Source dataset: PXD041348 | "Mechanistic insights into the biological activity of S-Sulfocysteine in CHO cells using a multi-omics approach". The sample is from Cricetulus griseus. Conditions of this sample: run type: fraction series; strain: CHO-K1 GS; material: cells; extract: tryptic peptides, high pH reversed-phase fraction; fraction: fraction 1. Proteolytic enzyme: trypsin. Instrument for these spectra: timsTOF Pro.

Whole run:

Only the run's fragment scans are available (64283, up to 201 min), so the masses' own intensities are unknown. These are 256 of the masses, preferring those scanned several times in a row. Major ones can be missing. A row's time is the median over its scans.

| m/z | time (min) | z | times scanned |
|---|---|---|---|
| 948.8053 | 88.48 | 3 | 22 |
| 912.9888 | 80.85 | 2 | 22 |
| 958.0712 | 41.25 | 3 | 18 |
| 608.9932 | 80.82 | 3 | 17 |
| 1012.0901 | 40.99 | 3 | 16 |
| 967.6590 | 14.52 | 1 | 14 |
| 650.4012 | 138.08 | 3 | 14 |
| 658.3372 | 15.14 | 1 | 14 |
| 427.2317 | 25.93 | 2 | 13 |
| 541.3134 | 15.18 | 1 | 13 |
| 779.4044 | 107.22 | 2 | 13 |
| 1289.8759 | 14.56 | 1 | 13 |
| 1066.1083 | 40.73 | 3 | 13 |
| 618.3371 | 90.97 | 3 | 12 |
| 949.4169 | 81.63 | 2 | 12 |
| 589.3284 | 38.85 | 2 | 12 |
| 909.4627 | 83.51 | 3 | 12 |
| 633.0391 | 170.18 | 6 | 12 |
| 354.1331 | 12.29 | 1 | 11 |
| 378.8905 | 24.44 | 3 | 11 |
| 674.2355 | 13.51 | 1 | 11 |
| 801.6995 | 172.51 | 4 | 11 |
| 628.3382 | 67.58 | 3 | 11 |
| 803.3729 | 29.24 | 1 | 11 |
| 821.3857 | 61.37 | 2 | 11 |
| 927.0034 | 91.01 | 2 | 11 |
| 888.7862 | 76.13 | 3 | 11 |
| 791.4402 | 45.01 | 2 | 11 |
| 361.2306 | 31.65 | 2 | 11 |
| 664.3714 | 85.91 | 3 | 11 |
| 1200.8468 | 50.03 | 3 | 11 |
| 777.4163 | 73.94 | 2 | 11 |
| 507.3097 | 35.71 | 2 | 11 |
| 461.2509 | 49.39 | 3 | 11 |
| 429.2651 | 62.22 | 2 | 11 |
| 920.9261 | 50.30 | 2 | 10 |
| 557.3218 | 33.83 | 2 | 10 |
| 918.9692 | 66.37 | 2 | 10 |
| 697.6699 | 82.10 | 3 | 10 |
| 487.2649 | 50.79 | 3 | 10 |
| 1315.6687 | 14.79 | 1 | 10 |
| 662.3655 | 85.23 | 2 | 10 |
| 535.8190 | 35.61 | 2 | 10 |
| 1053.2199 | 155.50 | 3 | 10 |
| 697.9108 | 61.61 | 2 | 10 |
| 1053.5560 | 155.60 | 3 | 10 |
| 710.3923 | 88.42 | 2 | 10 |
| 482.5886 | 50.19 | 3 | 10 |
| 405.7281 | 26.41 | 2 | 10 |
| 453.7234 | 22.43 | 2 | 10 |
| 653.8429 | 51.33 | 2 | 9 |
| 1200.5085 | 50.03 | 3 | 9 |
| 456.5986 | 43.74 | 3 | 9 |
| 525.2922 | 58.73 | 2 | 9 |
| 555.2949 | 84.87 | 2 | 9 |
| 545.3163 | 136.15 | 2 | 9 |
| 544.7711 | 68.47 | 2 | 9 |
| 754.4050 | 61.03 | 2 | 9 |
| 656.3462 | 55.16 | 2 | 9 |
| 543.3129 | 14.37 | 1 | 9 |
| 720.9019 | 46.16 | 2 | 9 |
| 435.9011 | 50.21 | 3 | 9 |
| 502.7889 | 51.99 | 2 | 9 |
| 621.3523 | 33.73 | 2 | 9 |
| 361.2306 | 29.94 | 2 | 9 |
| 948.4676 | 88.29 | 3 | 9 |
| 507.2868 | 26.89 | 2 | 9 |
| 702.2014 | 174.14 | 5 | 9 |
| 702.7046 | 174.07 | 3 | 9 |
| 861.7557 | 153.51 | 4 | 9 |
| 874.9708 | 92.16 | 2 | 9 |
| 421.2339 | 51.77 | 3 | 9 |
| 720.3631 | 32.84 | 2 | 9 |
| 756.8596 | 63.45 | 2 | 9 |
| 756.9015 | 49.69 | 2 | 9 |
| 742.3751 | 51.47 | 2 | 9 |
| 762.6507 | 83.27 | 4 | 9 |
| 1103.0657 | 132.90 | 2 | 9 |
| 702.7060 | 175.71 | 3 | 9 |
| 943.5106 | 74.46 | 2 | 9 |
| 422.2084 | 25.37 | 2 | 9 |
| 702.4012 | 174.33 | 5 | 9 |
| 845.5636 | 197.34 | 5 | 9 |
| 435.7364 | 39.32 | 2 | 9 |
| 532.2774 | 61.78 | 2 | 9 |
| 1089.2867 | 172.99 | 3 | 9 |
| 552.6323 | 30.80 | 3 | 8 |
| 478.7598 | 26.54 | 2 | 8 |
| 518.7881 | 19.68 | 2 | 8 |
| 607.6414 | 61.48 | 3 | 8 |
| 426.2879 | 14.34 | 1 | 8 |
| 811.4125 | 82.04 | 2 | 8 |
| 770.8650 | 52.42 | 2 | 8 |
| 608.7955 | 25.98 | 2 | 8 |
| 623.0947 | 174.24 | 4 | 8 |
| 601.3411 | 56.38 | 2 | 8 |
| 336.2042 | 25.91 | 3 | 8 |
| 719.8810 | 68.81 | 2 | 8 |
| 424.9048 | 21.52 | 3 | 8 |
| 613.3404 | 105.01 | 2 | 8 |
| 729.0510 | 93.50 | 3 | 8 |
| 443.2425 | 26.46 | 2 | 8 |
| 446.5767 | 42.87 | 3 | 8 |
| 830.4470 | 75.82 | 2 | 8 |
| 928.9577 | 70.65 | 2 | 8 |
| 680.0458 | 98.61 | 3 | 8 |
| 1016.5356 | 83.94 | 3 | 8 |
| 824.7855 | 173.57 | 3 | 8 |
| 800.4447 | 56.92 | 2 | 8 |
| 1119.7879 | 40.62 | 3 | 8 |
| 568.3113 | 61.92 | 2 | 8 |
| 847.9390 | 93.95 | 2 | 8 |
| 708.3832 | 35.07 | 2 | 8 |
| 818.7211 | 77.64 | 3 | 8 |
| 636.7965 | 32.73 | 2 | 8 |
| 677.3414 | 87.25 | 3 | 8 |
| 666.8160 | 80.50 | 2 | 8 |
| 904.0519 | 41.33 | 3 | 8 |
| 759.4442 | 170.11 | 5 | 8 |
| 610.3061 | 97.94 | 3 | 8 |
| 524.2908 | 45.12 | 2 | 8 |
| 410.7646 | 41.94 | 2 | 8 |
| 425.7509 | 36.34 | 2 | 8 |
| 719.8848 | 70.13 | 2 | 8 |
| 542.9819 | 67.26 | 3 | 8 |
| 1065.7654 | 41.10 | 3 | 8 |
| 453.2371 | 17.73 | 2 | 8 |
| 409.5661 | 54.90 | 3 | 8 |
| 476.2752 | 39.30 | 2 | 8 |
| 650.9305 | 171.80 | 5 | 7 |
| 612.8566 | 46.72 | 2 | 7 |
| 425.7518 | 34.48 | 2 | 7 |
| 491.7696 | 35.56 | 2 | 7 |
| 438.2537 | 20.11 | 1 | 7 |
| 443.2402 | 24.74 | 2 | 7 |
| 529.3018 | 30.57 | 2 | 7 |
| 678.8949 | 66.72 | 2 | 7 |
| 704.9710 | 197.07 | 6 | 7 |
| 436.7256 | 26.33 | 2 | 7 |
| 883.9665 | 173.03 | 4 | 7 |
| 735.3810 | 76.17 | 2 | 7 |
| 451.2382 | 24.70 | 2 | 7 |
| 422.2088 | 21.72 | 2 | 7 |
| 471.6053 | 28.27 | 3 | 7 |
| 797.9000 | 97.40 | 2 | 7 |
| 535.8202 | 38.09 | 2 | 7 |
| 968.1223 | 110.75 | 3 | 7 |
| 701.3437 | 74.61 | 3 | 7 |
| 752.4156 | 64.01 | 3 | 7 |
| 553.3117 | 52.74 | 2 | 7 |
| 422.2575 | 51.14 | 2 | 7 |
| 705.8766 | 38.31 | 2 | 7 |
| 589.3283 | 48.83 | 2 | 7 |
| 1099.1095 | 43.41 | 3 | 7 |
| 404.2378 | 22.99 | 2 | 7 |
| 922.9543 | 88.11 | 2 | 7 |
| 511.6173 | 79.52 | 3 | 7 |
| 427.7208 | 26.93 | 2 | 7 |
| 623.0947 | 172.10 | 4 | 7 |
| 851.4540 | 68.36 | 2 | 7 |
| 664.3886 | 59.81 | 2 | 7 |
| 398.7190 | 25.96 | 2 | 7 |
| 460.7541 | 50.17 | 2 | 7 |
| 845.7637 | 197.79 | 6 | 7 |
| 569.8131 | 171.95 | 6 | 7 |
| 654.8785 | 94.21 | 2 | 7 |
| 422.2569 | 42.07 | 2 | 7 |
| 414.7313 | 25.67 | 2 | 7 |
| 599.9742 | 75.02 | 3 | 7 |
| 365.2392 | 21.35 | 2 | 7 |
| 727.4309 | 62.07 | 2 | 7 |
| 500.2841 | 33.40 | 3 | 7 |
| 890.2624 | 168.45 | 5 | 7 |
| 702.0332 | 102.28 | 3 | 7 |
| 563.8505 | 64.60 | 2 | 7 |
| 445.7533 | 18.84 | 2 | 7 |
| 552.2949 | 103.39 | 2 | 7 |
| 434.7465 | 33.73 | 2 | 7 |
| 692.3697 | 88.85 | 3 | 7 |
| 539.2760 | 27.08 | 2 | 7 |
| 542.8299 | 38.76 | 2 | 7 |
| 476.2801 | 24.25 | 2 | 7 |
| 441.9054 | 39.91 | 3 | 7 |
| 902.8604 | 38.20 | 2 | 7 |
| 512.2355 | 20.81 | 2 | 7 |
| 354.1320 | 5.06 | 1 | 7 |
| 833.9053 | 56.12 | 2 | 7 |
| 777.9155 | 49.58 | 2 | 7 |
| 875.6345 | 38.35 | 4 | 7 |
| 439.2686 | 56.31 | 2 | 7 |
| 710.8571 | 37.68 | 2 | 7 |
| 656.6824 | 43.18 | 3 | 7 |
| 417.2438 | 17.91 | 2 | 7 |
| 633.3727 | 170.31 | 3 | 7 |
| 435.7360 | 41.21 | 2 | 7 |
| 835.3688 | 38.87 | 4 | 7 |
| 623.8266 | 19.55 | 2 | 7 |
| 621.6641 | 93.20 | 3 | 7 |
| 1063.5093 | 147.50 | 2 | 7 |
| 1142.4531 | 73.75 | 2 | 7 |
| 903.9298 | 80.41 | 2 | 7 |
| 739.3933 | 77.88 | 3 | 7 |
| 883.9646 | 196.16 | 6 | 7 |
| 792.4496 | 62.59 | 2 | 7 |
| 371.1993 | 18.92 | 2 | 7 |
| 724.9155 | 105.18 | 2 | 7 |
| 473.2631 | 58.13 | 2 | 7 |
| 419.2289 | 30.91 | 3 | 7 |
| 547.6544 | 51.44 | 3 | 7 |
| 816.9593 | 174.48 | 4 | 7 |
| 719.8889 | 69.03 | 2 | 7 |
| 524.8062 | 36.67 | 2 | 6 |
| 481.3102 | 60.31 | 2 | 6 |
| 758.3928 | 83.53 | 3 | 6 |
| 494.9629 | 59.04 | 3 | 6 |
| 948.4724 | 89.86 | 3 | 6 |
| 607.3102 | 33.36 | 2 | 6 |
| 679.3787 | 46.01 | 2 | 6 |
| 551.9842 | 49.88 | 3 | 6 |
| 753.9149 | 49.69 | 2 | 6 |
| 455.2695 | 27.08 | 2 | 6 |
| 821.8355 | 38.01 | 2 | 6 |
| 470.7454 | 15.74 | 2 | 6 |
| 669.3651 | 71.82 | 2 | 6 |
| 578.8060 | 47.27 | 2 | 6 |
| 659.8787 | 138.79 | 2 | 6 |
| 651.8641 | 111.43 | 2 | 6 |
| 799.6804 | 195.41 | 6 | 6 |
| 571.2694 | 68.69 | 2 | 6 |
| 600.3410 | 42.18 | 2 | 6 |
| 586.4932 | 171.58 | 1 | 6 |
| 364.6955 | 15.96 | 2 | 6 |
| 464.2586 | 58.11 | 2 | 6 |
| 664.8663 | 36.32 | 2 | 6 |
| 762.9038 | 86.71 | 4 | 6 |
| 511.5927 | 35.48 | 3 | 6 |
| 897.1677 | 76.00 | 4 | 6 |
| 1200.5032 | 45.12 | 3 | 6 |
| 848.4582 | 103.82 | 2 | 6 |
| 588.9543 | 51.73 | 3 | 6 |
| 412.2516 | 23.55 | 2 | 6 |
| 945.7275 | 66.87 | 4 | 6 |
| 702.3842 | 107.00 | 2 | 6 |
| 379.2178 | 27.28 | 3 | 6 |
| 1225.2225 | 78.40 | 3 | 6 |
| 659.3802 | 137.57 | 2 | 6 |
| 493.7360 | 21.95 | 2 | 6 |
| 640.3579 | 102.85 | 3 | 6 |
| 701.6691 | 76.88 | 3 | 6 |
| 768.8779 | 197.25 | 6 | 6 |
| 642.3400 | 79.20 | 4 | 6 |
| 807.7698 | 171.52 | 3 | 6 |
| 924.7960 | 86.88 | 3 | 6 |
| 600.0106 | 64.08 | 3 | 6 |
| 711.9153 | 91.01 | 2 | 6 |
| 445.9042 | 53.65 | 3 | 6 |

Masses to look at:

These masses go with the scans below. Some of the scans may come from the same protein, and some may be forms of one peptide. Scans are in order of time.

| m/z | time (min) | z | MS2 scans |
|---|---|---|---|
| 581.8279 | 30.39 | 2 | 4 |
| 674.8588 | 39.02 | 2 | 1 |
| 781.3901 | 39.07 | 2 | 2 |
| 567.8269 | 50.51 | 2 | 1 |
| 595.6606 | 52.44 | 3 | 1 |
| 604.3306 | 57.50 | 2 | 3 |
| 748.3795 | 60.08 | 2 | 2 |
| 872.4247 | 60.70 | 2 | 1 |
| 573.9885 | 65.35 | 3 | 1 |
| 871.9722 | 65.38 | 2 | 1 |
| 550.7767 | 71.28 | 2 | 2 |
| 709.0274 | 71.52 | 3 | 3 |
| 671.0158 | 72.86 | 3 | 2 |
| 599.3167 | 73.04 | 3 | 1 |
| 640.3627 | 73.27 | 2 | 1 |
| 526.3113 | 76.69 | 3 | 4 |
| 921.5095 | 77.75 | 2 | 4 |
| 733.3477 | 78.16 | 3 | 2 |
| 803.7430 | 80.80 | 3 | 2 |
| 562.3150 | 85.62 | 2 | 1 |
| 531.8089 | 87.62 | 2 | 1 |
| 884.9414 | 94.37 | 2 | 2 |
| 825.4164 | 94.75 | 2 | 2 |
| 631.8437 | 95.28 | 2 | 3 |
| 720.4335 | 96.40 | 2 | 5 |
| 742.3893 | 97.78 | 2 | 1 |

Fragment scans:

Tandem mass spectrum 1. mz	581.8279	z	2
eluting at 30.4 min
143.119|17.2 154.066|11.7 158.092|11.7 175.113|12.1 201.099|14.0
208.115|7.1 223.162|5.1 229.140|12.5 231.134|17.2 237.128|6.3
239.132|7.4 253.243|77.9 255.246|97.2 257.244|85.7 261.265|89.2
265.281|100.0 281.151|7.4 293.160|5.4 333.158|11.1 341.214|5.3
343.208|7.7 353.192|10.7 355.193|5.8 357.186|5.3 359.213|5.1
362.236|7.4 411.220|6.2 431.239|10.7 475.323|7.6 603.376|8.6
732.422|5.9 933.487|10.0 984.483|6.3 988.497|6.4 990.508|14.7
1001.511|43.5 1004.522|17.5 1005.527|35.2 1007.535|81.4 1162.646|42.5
Possible peptides: unknown

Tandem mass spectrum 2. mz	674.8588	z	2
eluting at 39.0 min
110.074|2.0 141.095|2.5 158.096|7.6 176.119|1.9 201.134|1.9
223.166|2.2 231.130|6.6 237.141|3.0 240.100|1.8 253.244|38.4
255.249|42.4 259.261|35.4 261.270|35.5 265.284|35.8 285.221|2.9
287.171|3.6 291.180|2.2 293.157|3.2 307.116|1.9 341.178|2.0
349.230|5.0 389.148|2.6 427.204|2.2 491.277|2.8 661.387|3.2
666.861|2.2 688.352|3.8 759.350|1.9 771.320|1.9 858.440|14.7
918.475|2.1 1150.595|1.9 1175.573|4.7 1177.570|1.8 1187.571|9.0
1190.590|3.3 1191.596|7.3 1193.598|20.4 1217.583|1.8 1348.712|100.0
Possible peptides: {"(tmtpro)-ADGIQEQQR": "30%"}
Protein: Adenylosuccinate synthetase isozyme 2 (ADSS, V5QSN9), if the peptide is right
Interpreted peaks: 491.28: b2 | 661.39: b4 | 858.44: y7 | 918.48: b6 | 1348.71: parent

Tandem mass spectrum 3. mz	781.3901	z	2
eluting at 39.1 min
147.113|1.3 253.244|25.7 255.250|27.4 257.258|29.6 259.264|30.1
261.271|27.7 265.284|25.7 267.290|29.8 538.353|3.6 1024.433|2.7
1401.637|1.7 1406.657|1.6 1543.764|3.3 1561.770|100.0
Possible peptides: {"(tmtpro)-C(cam)SGGDGADSK(tmtpro)": "60%"}
Protein: mRNA cap guanine-N(7) methyltransferase (Rnmt, A0A8C2QPL7), if the peptide is right
Interpreted peaks: 538.35: y2 | 1024.43: b8 | 1561.77: parent

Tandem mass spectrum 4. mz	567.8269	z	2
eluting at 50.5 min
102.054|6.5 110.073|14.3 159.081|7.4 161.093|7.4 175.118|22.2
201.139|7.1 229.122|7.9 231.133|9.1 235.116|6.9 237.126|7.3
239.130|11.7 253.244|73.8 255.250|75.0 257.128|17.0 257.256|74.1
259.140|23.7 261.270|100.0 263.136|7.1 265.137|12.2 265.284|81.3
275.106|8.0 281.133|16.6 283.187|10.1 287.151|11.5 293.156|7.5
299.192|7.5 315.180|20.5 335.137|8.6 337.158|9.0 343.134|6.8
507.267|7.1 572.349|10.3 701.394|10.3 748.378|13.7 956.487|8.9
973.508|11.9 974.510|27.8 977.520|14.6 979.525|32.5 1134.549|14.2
Possible peptides: {"(tmtpro)-EEQGLVR": "90%"}
Protein: rRNA-processing protein UTP23 homolog (Utp23, A0A9J7GKY6)
Interpreted peaks: 102.05: imm E | 175.12: y1 | 572.35: y5 | 701.39: y6 | 748.38: b4

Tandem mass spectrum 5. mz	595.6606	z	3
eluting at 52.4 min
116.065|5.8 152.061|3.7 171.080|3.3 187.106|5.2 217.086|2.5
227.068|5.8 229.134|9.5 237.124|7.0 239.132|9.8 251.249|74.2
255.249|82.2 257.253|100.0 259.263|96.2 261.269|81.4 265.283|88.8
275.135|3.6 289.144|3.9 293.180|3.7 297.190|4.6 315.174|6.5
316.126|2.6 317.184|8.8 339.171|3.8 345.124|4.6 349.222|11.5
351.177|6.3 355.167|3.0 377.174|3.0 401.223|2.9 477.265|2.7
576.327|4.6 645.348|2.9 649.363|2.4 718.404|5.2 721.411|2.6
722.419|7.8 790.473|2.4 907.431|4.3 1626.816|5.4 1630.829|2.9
Possible peptides: {"(tmtpro)-GDVSEDAAEK(tmtpro)R": "90%"}
Protein: mRNA cap guanine-N(7) methyltransferase (Rnmt, A0A8C2QPL7)
Interpreted peaks: 477.27: b2 | 576.33: b3 | 645.35: b4-H2O | 790.47: y4-NH3 | 907.43: b6

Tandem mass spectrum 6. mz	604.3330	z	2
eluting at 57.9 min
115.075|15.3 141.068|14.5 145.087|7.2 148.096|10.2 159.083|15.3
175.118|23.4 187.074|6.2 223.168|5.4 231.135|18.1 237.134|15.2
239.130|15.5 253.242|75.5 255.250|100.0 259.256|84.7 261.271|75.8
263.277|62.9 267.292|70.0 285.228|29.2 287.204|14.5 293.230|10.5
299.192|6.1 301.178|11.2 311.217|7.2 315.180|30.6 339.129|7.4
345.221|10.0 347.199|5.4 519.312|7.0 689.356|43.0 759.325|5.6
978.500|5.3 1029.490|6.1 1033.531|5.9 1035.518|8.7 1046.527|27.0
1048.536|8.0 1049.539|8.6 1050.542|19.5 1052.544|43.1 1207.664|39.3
Possible peptides: {"(tmtpro)-VDGTGEGLR": "25%"}
Protein: Glutamine synthetase (Glul, A0A9J7JS16), if the peptide is right
Interpreted peaks: 175.12: y1 | 345.22: y3 | 519.31: b2 | 689.36: y7 | 1033.53: b8

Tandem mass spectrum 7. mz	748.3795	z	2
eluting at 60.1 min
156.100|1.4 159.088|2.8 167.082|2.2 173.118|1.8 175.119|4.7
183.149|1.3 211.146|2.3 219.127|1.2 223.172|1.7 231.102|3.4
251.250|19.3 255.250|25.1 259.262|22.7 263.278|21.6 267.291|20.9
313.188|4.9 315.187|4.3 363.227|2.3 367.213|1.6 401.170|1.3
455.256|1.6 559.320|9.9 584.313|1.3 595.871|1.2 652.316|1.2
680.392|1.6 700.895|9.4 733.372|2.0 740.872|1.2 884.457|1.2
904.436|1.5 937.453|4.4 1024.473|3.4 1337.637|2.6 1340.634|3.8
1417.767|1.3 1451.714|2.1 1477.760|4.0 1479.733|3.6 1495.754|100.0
Possible peptides: {"(tmtpro)-TADETDSPLSR": "90%"}
Protein: Dixin (Dixdc1, A0A9J7JKI6)
Interpreted peaks: 175.12: y1 | 455.26: y4-NH3 | 559.32: y5 | 904.44: y8 | 937.45: b6 | 1024.47: b7 | 1495.75: parent

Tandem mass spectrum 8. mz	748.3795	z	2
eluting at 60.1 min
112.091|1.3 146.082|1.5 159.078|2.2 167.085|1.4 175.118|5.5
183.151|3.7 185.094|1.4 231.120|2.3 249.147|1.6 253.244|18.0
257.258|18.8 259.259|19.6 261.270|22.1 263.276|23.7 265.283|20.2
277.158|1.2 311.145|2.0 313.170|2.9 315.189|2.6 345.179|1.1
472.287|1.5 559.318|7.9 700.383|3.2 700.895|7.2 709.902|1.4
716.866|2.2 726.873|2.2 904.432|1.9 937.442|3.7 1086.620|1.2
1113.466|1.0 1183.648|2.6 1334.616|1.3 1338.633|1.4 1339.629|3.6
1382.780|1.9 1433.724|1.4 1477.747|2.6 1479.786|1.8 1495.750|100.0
The same precursor as scan 7 and at about the same time. Recurring here: that scan's b6, y1, y5 and y8.
Possible peptides: {"(tmtpro)-TADETDSPLSR": "90%"}
Protein: Dixin (Dixdc1, A0A9J7JKI6)
Interpreted peaks: 175.12: y1 | 472.29: y4 | 559.32: y5 | 904.43: y8 | 937.44: b6 | 1495.75: parent

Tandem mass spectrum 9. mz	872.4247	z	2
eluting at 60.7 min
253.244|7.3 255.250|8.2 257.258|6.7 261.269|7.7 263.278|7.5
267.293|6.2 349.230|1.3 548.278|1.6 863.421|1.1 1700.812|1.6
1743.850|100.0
Possible peptides: {"(tmtpro)-SLEC(cam)STVDGGSTAR": "60%"}
Protein: Protein phosphatase 1 regulatory subunit (Ppp1r12c, A0A9J7GLN8), if the peptide is right
Interpreted peaks: 548.28: y6 | 863.42: y9 | 1743.85: parent

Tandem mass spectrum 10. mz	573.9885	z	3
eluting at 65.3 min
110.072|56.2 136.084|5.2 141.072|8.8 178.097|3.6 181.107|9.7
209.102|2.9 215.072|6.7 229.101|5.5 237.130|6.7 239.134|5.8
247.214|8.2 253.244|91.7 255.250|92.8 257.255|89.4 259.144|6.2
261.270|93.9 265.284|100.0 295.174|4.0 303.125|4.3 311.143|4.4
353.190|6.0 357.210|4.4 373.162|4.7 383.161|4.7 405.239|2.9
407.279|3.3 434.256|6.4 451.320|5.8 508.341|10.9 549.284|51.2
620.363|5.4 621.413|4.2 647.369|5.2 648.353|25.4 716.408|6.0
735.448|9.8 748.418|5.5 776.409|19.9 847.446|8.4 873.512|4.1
Possible peptides: {"(tmtpro)-EDVQAHDLGK(tmtpro)": "99%"}
Protein: 60 kDa heat shock protein, mitochondrial (HSPD1, P18687)
Interpreted peaks: 110.07: imm H | 434.26: b1 | 451.32: y1 | 508.34: y2 | 549.28: b2 | 620.36: a3 | 648.35: b3 | 748.42: a4 | 776.41: b4 | 847.45: b5 | 873.51: y5

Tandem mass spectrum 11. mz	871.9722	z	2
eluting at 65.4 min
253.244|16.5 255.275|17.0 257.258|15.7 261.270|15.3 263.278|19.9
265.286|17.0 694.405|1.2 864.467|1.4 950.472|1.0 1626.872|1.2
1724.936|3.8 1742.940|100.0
Possible peptides: {"(tmtpro)-GGTSDVEVNEK(tmtpro)": "60%"}
Protein: 60 kDa heat shock protein, mitochondrial (HSPD1, P18687), if the peptide is right
Interpreted peaks: 694.41: y3 | 950.47: b7 | 1742.94: parent

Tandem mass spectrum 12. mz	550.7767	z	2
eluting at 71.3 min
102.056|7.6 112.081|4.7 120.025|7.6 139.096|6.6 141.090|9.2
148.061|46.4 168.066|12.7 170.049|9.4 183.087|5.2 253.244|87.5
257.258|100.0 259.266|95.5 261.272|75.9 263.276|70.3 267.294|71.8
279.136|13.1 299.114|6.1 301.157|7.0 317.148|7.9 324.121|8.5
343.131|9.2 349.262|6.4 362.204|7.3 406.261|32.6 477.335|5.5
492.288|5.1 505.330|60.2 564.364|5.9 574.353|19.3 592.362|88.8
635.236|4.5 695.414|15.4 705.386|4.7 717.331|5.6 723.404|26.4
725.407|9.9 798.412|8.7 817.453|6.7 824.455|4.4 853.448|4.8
Possible peptides: {"(tmtpro)-TVSMETE": "95%"}
Protein: Signal recognition particle 9 kDa protein (Srp9, A0A8C2LNB1)
Interpreted peaks: 102.06: imm E | 148.06: y1 | 406.26: b1 | 477.34: a2 | 505.33: b2 | 564.36: a3 | 574.35: b3-H2O | 592.36: b3 | 705.39: b4-H2O | 723.40: b4

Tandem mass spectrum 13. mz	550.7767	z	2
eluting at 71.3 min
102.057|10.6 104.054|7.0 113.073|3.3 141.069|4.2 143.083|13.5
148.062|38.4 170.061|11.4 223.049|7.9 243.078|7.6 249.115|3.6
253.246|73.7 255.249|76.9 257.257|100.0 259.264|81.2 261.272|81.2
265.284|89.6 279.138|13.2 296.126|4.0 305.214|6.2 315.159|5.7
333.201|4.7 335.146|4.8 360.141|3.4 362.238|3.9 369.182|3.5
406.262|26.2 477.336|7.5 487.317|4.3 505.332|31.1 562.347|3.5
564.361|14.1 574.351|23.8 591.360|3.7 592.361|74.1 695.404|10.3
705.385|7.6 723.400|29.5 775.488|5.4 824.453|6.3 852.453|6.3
The same precursor as scan 12 and at about the same time. Recurring here: that scan's b1, b2, b3, b4 and y1.
Possible peptides: {"(tmtpro)-TVSMETE": "98%"}
Protein: Signal recognition particle 9 kDa protein (Srp9, A0A8C2LNB1)
Interpreted peaks: 104.05: imm M | 148.06: y1 | 305.21: whole tag | 360.14: y3-H2O | 406.26: b1 | 477.34: a2 | 487.32: b2-H2O | 505.33: b2 | 564.36: a3 | 574.35: b3-H2O | 592.36: b3 | 695.40: a4 | 705.39: b4-H2O | 723.40: b4 | 824.45: a5 | 852.45: b5

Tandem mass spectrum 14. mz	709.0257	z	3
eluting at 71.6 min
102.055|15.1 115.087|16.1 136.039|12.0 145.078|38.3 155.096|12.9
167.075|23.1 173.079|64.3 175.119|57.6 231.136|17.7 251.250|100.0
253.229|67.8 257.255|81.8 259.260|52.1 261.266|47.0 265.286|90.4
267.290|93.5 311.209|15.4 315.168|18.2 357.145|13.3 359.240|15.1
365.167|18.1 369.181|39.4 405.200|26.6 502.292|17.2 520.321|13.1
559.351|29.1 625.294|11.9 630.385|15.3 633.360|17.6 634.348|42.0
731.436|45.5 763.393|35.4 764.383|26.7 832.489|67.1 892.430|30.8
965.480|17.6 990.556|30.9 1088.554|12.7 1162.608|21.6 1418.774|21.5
Possible peptides: {"(tmtpro)-NTNEEAGDGTTTATVLAR": "99%"}
Protein: 60 kDa heat shock protein, mitochondrial (HSPD1, P18687)
Interpreted peaks: 102.06: imm E | 175.12: y1 | 359.24: y3 | 502.29: b2-H2O | 559.35: y5 | 630.39: y6 | 634.35: b3 | 731.44: y7 | 763.39: b4 | 832.49: y8 | 892.43: b5 | 990.56: y10 | 1088.55: y11-NH3 | 1162.61: y12

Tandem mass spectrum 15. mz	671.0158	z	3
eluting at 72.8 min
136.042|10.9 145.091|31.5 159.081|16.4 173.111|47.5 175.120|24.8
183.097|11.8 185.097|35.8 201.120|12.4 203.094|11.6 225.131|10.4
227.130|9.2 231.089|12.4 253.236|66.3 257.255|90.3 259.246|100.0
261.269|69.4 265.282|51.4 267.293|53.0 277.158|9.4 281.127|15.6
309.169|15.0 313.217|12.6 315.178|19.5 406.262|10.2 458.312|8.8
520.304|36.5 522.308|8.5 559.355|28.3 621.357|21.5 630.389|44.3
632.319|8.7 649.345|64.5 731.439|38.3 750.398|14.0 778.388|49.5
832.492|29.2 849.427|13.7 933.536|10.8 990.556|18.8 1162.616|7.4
Relative to scan 14, this peptide measures about 114.03 Da lighter. Recurring here: scan 14's y1, y5, y6, y7, y8, y10 and y12. Moved by the same mass: that scan's b5 to 778.39 (b4 here).
Possible peptides: {"(tmtpro)-TNEEAGDGTTTATVLAR": "99%"}
Protein: 60 kDa heat shock protein, mitochondrial (HSPD1, P18687)
Interpreted peaks: 175.12: y1 | 406.26: b1 | 458.31: y4 | 520.30: b2 | 559.36: y5 | 621.36: a3 | 630.39: y6 | 632.32: b3-NH3 | 649.35: b3 | 731.44: y7 | 750.40: a4 | 778.39: b4 | 832.49: y8 | 849.43: b5 | 933.54: y9 | 990.56: y10 | 1162.62: y12

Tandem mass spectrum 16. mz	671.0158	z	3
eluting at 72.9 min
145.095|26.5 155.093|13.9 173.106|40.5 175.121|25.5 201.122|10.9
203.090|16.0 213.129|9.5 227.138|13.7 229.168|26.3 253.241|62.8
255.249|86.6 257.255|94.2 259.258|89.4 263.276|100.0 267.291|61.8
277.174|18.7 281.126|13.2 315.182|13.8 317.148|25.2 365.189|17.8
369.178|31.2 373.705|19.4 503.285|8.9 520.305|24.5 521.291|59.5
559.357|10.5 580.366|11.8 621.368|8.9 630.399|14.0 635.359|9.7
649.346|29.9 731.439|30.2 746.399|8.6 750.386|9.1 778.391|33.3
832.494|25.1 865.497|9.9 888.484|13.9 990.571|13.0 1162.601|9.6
The same precursor as scan 15 and at about the same time. Recurring here: that scan's b4, y1, y5, y6, y7, y8, y10 and y12.
Possible peptides: {"(tmtpro)-TNEEAGDGTTTATVLAR": "99%"}
Protein: 60 kDa heat shock protein, mitochondrial (HSPD1, P18687)
Interpreted peaks: 175.12: y1 | 503.29: b2-NH3 | 520.31: b2 | 559.36: y5 | 630.40: y6 | 649.35: b3 | 731.44: y7 | 778.39: b4 | 832.49: y8 | 990.57: y10 | 1162.60: y12

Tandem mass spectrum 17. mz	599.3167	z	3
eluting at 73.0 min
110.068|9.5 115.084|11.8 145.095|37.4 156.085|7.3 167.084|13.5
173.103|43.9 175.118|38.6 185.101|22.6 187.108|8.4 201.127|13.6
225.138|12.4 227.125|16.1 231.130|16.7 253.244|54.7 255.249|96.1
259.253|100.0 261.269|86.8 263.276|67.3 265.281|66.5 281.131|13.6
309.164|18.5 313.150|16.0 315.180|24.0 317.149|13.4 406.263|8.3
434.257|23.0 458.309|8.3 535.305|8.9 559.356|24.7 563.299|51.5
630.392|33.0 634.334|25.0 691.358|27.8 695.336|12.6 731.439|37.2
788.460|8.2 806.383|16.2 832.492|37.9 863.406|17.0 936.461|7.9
Compared with scan 15, this peptide measures about 215.10 Da lighter. Recurring here: scan 15's y1, y4, y5, y6, y7 and y8. Shifted by that mass: scan 15's b3 to 434.26 (b1 here), b4 to 563.30 (b2 here), b5 to 634.33 (b3 here).
Possible peptides: {"(tmtpro)-EEAGDGTTTATVLAR": "99%"}
Protein: 60 kDa heat shock protein, mitochondrial (HSPD1, P18687)
Interpreted peaks: 175.12: y1 | 406.26: a1 | 434.26: b1 | 458.31: y4 | 535.31: a2 | 559.36: y5 | 563.30: b2 | 630.39: y6 | 634.33: b3 | 691.36: b4 | 731.44: y7 | 806.38: b5 | 832.49: y8 | 863.41: b6

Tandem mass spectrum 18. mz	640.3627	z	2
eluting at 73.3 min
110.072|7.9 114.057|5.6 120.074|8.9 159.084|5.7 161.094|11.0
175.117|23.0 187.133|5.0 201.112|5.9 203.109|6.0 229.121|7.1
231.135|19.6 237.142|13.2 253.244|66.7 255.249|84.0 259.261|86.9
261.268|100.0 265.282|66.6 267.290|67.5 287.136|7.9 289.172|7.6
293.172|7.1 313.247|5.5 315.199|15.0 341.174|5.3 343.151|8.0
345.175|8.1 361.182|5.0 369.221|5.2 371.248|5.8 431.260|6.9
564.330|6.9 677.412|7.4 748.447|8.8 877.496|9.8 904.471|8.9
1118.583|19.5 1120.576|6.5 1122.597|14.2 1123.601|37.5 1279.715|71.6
Possible peptides: {"(tmtpro)-ASTLAEVER": "90%"}
Protein: Small nuclear ribonucleoprotein polypeptide A' (Snrpa1, A0A3L7HXL1)
Interpreted peaks: 175.12: y1 | 287.14: y2-NH3 | 564.33: b3 | 677.41: b4 | 748.45: b5 | 877.50: b6 | 904.47: y8 | 1279.72: parent

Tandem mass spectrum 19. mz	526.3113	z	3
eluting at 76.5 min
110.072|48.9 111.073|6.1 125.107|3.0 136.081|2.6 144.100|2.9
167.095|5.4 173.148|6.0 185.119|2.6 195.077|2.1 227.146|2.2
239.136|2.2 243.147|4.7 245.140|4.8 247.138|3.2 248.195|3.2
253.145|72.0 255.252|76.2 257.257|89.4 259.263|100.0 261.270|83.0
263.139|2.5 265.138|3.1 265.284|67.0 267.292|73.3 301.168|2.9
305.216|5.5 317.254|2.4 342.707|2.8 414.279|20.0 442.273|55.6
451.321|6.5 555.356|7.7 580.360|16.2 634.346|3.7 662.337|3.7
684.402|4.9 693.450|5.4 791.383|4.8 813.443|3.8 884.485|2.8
Possible peptides: {"(tmtpro)-HIEEAIEK(tmtpro)": "99%"}
Protein: Glutamine synthetase (Glul, A0A9J7JS16)
Interpreted peaks: 110.07: imm H | 305.22: whole tag | 342.71: b3++ | 414.28: a1 | 442.27: b1 | 451.32: y1 | 555.36: b2 | 580.36: y2 | 684.40: b3 | 693.45: y3 | 813.44: b4 | 884.49: b5

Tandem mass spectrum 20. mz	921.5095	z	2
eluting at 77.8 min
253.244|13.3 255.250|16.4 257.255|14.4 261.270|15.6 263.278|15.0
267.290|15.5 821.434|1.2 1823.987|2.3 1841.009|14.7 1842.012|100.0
Possible peptides: {"(tmtpro)-VGGTSDVEVNEK(tmtpro)": "60%"}
Protein: 60 kDa heat shock protein, mitochondrial (HSPD1, P18687), if the peptide is right
Interpreted peaks: 821.43: b6 | 1842.01: parent

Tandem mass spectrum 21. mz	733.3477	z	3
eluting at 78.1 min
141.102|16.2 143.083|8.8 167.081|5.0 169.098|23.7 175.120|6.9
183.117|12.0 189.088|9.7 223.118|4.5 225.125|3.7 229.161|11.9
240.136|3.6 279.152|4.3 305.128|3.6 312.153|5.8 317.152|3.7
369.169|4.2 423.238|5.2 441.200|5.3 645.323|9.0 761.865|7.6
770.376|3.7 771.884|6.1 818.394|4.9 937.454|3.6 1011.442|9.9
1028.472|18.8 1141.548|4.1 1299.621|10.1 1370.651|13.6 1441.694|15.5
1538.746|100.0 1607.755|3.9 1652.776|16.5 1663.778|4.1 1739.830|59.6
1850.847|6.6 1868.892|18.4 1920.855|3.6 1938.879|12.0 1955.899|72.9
Possible peptides: {"(ac)-SISESNPAAASLPNGDC(cam)GRPR": "99%"}
Protein: Adenylosuccinate synthetase isozyme 2 (ADSS, V5QSN9)
Interpreted peaks: 141.10: int. PA-CO | 143.08: int. AA | 169.10: int. PA | 175.12: y1 | 225.13: b2-H2O | 240.14: int. PAA | 312.15: b3-H2O | 441.20: b4-H2O | 645.32: y5 | 818.39: y16-NH3++ | 1011.44: y9-NH3 | 1028.47: y9 | 1141.55: y10 | 1299.62: y12 | 1370.65: y13 | 1441.69: y14 | 1538.75: y15 | 1652.78: y16 | 1739.83: y17 | 1850.85: y18-H2O | 1868.89: y18 | 1938.88: y19-NH3 | 1955.90: y19

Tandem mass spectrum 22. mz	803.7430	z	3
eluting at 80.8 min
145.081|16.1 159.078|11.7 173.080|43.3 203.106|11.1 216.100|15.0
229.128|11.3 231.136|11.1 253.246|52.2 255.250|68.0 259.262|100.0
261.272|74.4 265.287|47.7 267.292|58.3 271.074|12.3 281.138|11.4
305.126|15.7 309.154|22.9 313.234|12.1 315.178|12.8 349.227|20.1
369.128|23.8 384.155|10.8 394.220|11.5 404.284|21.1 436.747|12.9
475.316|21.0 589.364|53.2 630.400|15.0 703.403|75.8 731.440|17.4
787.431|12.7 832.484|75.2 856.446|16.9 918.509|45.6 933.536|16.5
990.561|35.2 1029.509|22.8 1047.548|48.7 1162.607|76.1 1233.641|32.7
Relative to scan 14, the neutral mass is about 284.15 Da heavier. Recurring here: that scan's y6, y7, y8, y10 and y12. Shifted by that mass: scan 14's b3 to 918.51 (b6 here), b4 to 1047.55 (b7 here).
Possible peptides: {"(tmtpro)-VANNTNEEAGDGTTTATVLAR": "99%"}
Protein: 60 kDa heat shock protein, mitochondrial (HSPD1, P18687)
Interpreted peaks: 159.08: int. GT | 216.10: int. NT | 229.13: y2-NH3 | 404.28: b1 | 475.32: b2 | 589.36: b3 | 630.40: y6 | 703.40: b4 | 731.44: y7 | 787.43: b5-NH3 | 832.48: y8 | 918.51: b6 | 933.54: y9 | 990.56: y10 | 1047.55: b7 | 1162.61: y12 | 1233.64: y13

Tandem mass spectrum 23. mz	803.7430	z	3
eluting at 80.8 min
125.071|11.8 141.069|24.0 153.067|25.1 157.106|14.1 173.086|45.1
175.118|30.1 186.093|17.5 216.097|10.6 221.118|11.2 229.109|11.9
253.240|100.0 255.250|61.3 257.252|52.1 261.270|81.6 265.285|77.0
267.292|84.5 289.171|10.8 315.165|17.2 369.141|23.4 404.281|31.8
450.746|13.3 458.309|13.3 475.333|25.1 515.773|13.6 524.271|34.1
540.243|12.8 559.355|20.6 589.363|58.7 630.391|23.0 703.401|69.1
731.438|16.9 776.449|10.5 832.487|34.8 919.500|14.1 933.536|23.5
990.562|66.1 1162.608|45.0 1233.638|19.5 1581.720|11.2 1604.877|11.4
Same precursor as scan 22 and at about the same time. The peaks in common include that scan's b4, y6, y7, y8, y9, y10, y12 and y13.
Possible peptides: {"(tmtpro)-VANNTNEEAGDGTTTATVLAR": "99%"}
Protein: 60 kDa heat shock protein, mitochondrial (HSPD1, P18687)
Interpreted peaks: 175.12: y1 | 404.28: b1 | 458.31: y4 | 559.36: y5 | 589.36: b3 | 630.39: y6 | 703.40: b4 | 731.44: y7 | 832.49: y8 | 933.54: y9 | 990.56: y10 | 1162.61: y12 | 1233.64: y13

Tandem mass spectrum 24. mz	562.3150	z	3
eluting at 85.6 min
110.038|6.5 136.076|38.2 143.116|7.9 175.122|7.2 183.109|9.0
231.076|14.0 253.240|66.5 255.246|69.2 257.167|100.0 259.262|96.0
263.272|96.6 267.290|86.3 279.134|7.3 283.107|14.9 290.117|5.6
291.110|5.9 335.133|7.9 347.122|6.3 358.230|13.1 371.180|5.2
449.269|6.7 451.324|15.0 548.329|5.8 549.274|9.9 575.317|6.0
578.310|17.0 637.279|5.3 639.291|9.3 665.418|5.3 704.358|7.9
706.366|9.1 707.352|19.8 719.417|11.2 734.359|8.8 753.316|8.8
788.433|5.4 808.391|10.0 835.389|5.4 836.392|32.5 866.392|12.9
Possible peptides: {"(tmtpro)-GSEEELADVK(tmtpro)": "90%"}
Protein: DnaJ homolog subfamily C member 9 (I79_017689, G3I2P6)
Interpreted peaks: 449.27: b2 | 451.32: y1 | 578.31: b3 | 665.42: y3 | 707.35: b4 | 719.42: y4-NH3 | 836.39: b5

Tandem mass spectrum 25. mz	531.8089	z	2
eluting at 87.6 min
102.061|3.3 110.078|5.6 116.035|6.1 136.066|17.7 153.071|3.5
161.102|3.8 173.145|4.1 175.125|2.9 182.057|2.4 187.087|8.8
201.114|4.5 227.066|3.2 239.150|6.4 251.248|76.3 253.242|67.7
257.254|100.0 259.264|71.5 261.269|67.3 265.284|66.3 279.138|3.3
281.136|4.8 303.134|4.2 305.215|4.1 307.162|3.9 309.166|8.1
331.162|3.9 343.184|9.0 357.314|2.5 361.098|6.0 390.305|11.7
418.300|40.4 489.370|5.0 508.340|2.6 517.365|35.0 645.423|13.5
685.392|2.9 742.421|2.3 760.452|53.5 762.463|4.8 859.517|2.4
Possible peptides: {"(tmtpro)-LVQDVAN": "90%"}
Protein: 60 kDa heat shock protein, mitochondrial (HSPD1, P18687)
Interpreted peaks: 116.04: y1-NH3 | 305.22: whole tag | 390.31: a1 | 418.30: b1 | 489.37: a2 | 517.37: b2 | 645.42: b3 | 760.45: b4 | 859.52: b5

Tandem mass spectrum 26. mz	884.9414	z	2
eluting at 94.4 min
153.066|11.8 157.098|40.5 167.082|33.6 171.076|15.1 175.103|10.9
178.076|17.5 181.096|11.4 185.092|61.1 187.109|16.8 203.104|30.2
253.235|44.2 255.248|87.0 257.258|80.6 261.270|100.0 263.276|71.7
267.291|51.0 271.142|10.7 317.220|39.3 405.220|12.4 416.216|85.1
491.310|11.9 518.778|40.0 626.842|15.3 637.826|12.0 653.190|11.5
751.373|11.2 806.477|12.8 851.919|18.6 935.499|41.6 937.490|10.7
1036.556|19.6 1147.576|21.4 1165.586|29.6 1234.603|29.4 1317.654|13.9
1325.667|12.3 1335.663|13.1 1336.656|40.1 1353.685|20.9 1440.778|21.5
Possible peptides: {"(tmtpro)-VSIDSETESTPSVN": "90%"}
Protein: mRNA cap guanine-N(7) methyltransferase (Rnmt, A0A8C2QPL7)
Interpreted peaks: 416.22: y4 | 491.31: b2 | 935.50: b6 | 1036.56: b7 | 1147.58: b8-H2O | 1165.59: b8 | 1234.60: b9-H2O | 1335.66: b10-H2O | 1353.69: b10

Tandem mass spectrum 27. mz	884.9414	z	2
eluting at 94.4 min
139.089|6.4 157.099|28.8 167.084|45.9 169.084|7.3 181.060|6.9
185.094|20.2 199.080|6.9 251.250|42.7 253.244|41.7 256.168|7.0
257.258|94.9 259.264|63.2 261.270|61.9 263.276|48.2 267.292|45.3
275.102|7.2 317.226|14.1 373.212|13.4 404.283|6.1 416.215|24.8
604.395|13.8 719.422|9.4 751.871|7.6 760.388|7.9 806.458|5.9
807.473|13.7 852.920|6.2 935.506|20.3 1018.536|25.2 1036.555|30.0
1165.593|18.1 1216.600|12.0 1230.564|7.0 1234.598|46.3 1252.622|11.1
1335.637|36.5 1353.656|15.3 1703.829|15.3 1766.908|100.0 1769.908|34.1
The same precursor as scan 26 and at about the same time. Shared peaks include scan 26's b6, b7, b8, b10 and y4.
Possible peptides: {"(tmtpro)-VSIDSETESTPSVN": "99%"}
Protein: mRNA cap guanine-N(7) methyltransferase (Rnmt, A0A8C2QPL7)
Interpreted peaks: 404.28: b1 | 416.22: y4 | 604.40: b3 | 719.42: b4 | 806.46: b5 | 935.51: b6 | 1018.54: b7-H2O | 1036.56: b7 | 1165.59: b8 | 1234.60: b9-H2O | 1252.62: b9 | 1335.64: b10-H2O | 1353.66: b10

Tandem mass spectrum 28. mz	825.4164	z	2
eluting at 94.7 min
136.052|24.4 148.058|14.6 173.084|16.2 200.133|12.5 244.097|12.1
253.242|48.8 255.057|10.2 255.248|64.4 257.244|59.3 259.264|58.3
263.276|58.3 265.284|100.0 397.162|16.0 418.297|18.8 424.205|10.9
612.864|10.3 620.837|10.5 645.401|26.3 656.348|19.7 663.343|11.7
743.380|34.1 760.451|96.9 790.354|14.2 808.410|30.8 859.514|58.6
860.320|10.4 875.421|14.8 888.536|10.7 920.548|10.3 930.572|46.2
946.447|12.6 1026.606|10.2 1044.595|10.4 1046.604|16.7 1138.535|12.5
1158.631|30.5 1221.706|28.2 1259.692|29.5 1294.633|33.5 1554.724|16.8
Against scan 25, this peptide measures about 587.21 Da heavier. Shared peaks include that scan's b1, b4 and b5.
Possible peptides: {"(tmtpro)-LVQDVANNTNEE": "99%"}
Protein: 60 kDa heat shock protein, mitochondrial (HSPD1, P18687)
Interpreted peaks: 148.06: y1 | 418.30: b1 | 760.45: b4 | 859.51: b5 | 930.57: b6 | 1026.61: b7-H2O | 1044.60: b7 | 1158.63: b8 | 1259.69: b9

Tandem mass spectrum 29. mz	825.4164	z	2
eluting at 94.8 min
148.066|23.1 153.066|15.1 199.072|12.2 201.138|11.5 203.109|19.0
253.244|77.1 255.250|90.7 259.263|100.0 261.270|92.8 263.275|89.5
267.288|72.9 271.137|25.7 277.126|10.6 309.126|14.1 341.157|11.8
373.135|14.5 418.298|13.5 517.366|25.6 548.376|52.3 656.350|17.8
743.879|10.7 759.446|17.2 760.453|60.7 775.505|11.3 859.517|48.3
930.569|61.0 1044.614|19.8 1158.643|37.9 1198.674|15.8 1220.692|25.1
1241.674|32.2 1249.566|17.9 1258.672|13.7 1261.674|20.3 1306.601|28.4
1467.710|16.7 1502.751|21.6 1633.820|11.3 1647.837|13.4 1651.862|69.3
Same precursor as scan 28 and at about the same time. The peaks in common include scan 28's b1, b4, b5, b6, b7 and b8.
Possible peptides: {"(tmtpro)-LVQDVANNTNEE": "99%"}
Protein: 60 kDa heat shock protein, mitochondrial (HSPD1, P18687)
Interpreted peaks: 373.14: y3-H2O | 418.30: b1 | 517.37: b2 | 760.45: b4 | 859.52: b5 | 930.57: b6 | 1044.61: b7 | 1158.64: b8 | 1241.67: b9-H2O | 1502.75: b11

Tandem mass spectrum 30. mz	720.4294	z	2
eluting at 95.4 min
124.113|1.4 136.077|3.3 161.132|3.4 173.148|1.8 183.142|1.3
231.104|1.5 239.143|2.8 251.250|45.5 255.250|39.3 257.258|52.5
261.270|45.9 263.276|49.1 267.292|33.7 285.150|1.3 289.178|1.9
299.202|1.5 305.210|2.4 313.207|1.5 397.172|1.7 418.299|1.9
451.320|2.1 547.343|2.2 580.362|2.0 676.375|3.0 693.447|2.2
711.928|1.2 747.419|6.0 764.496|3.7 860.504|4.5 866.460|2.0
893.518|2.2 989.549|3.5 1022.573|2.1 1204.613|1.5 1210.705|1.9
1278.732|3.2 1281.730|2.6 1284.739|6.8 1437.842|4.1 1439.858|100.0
Against scan 19, the neutral mass is about 137.07 Da lighter. Recurring here: scan 19's y1, y2 and y3. Shifted by that mass: scan 19's b2 to 418.30 (b1 here), b3 to 547.34 (b2 here), b4 to 676.38 (b3 here), b5 to 747.42 (b4 here).
Possible peptides: {"(tmtpro)-IEEAIEK(tmtpro)": "90%"}
Protein: Glutamine synthetase (Glul, A0A9J7JS16)
Interpreted peaks: 418.30: b1 | 451.32: y1 | 547.34: b2 | 580.36: y2 | 676.38: b3 | 693.45: y3 | 711.93: parent-NH3++ | 747.42: b4 | 860.50: b5 | 893.52: y5 | 989.55: b6 | 1022.57: y6 | 1439.86: parent

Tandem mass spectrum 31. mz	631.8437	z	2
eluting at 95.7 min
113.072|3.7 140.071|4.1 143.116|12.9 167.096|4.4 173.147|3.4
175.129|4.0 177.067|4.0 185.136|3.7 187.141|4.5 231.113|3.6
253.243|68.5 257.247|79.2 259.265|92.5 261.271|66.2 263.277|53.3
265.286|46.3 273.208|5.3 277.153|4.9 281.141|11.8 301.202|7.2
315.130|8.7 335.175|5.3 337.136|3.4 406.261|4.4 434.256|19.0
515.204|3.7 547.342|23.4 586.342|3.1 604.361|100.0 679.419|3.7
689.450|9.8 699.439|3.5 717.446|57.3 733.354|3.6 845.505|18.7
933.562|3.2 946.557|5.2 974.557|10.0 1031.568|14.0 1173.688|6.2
Possible peptides: {"(tmtpro)-ELGLQEGVN": "90%"}
Protein: DnaJ homolog subfamily C member 9 (I79_017689, G3I2P6)
Interpreted peaks: 315.13: int. QEG | 406.26: a1 | 434.26: b1 | 547.34: b2 | 604.36: b3 | 689.45: a4 | 699.44: b4-H2O | 717.45: b4 | 845.51: b5 | 1031.57: b7

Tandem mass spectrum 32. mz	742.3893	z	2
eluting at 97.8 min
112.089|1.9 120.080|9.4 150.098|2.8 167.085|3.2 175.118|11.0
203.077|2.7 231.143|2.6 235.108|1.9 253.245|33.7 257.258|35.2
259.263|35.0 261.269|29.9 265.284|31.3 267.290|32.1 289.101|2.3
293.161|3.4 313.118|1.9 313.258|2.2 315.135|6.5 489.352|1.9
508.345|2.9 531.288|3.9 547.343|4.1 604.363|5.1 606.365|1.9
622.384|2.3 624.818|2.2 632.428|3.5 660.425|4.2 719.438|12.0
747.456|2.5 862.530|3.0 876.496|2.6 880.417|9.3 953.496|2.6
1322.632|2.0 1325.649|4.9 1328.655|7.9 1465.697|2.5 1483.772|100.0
Possible peptides: {"(tmtpro)-AIDFSDNEIR": "40%"}
Protein: Small nuclear ribonucleoprotein polypeptide A' (Snrpa1, A0A3L7HXL1), if the peptide is right
Interpreted peaks: 120.08: imm F | 175.12: y1 | 531.29: y4 | 604.36: b3 | 880.42: y7 | 953.50: b6 | 1483.77: parent

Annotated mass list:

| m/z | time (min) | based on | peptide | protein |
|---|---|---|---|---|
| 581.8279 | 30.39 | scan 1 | unlabelled | - |
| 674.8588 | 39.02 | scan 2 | (tmtpro)-ADGIQEQQR (only a guess) | ADSS, if the peptide is right |
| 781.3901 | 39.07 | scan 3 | (tmtpro)-C(cam)SGGDGADSK(tmtpro) (uncertain) | Rnmt, if the peptide is right |
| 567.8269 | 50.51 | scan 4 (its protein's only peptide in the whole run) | (tmtpro)-EEQGLVR | Utp23 (rests on one peptide) |
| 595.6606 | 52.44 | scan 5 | (tmtpro)-GDVSEDAAEK(tmtpro)R | Rnmt |
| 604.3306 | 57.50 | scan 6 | (tmtpro)-VDGTGEGLR (only a guess) | Glul, if the peptide is right |
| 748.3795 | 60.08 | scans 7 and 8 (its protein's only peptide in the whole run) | (tmtpro)-TADETDSPLSR | Dixdc1 (rests on one peptide) |
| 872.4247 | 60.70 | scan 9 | (tmtpro)-SLEC(cam)STVDGGSTAR (uncertain) | Ppp1r12c, if the peptide is right |
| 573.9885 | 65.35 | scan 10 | (tmtpro)-EDVQAHDLGK(tmtpro) | HSPD1 |
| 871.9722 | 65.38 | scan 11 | (tmtpro)-GGTSDVEVNEK(tmtpro) (uncertain) | HSPD1, if the peptide is right |
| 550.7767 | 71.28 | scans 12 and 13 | (tmtpro)-TVSMETE | Srp9 |
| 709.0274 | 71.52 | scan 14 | (tmtpro)-NTNEEAGDGTTTATVLAR | HSPD1 |
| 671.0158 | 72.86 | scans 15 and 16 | (tmtpro)-TNEEAGDGTTTATVLAR | HSPD1 |
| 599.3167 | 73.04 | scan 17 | (tmtpro)-EEAGDGTTTATVLAR | HSPD1 |
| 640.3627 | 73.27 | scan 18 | (tmtpro)-ASTLAEVER | Snrpa1 |
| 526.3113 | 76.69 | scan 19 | (tmtpro)-HIEEAIEK(tmtpro) | Glul |
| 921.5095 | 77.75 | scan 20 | (tmtpro)-VGGTSDVEVNEK(tmtpro) (uncertain) | HSPD1, if the peptide is right |
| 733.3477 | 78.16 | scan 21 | (ac)-SISESNPAAASLPNGDC(cam)GRPR | ADSS |
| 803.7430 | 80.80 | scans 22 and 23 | (tmtpro)-VANNTNEEAGDGTTTATVLAR | HSPD1 |
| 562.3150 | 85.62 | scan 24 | (tmtpro)-GSEEELADVK(tmtpro) | DnaJ homolog subfamily C member 9 (G3I2P6) |
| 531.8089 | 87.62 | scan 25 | (tmtpro)-LVQDVAN | HSPD1 |
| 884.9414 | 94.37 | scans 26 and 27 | (tmtpro)-VSIDSETESTPSVN | Rnmt |
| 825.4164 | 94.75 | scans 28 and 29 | (tmtpro)-LVQDVANNTNEE | HSPD1 |
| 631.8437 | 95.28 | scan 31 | (tmtpro)-ELGLQEGVN | DnaJ homolog subfamily C member 9 (G3I2P6) |
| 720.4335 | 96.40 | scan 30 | (tmtpro)-IEEAIEK(tmtpro) | Glul |
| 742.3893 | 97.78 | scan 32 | (tmtpro)-AIDFSDNEIR (only a guess) | Snrpa1, if the peptide is right |

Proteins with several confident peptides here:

- Scans 5, 26 and 27: 2 peptides of mRNA cap guanine-N(7) methyltransferase (Rnmt, A0A8C2QPL7). These scans cover residues 20-33 and 110-120 of its 458 residues. Scan 3 may belong here too.
- Scans 10, 14, 15, 16, 17, 22, 23, 25, 28 and 29: 7 peptides of 60 kDa heat shock protein, mitochondrial (HSPD1, P18687). These scans cover residues 97-121 and 335-344 of its 573 residues. Scans 11 and 20 may belong here too.
- Scans 19 and 30: 2 peptides of Glutamine synthetase (Glul, A0A9J7JS16). These scans cover residues 269-276 of its 373 residues. Scan 6 may belong here too.
- Scans 24 and 31: 2 peptides of DnaJ homolog subfamily C member 9 (I79_017689, G3I2P6). These scans cover residues 122-131 and 206-214 of its 317 residues.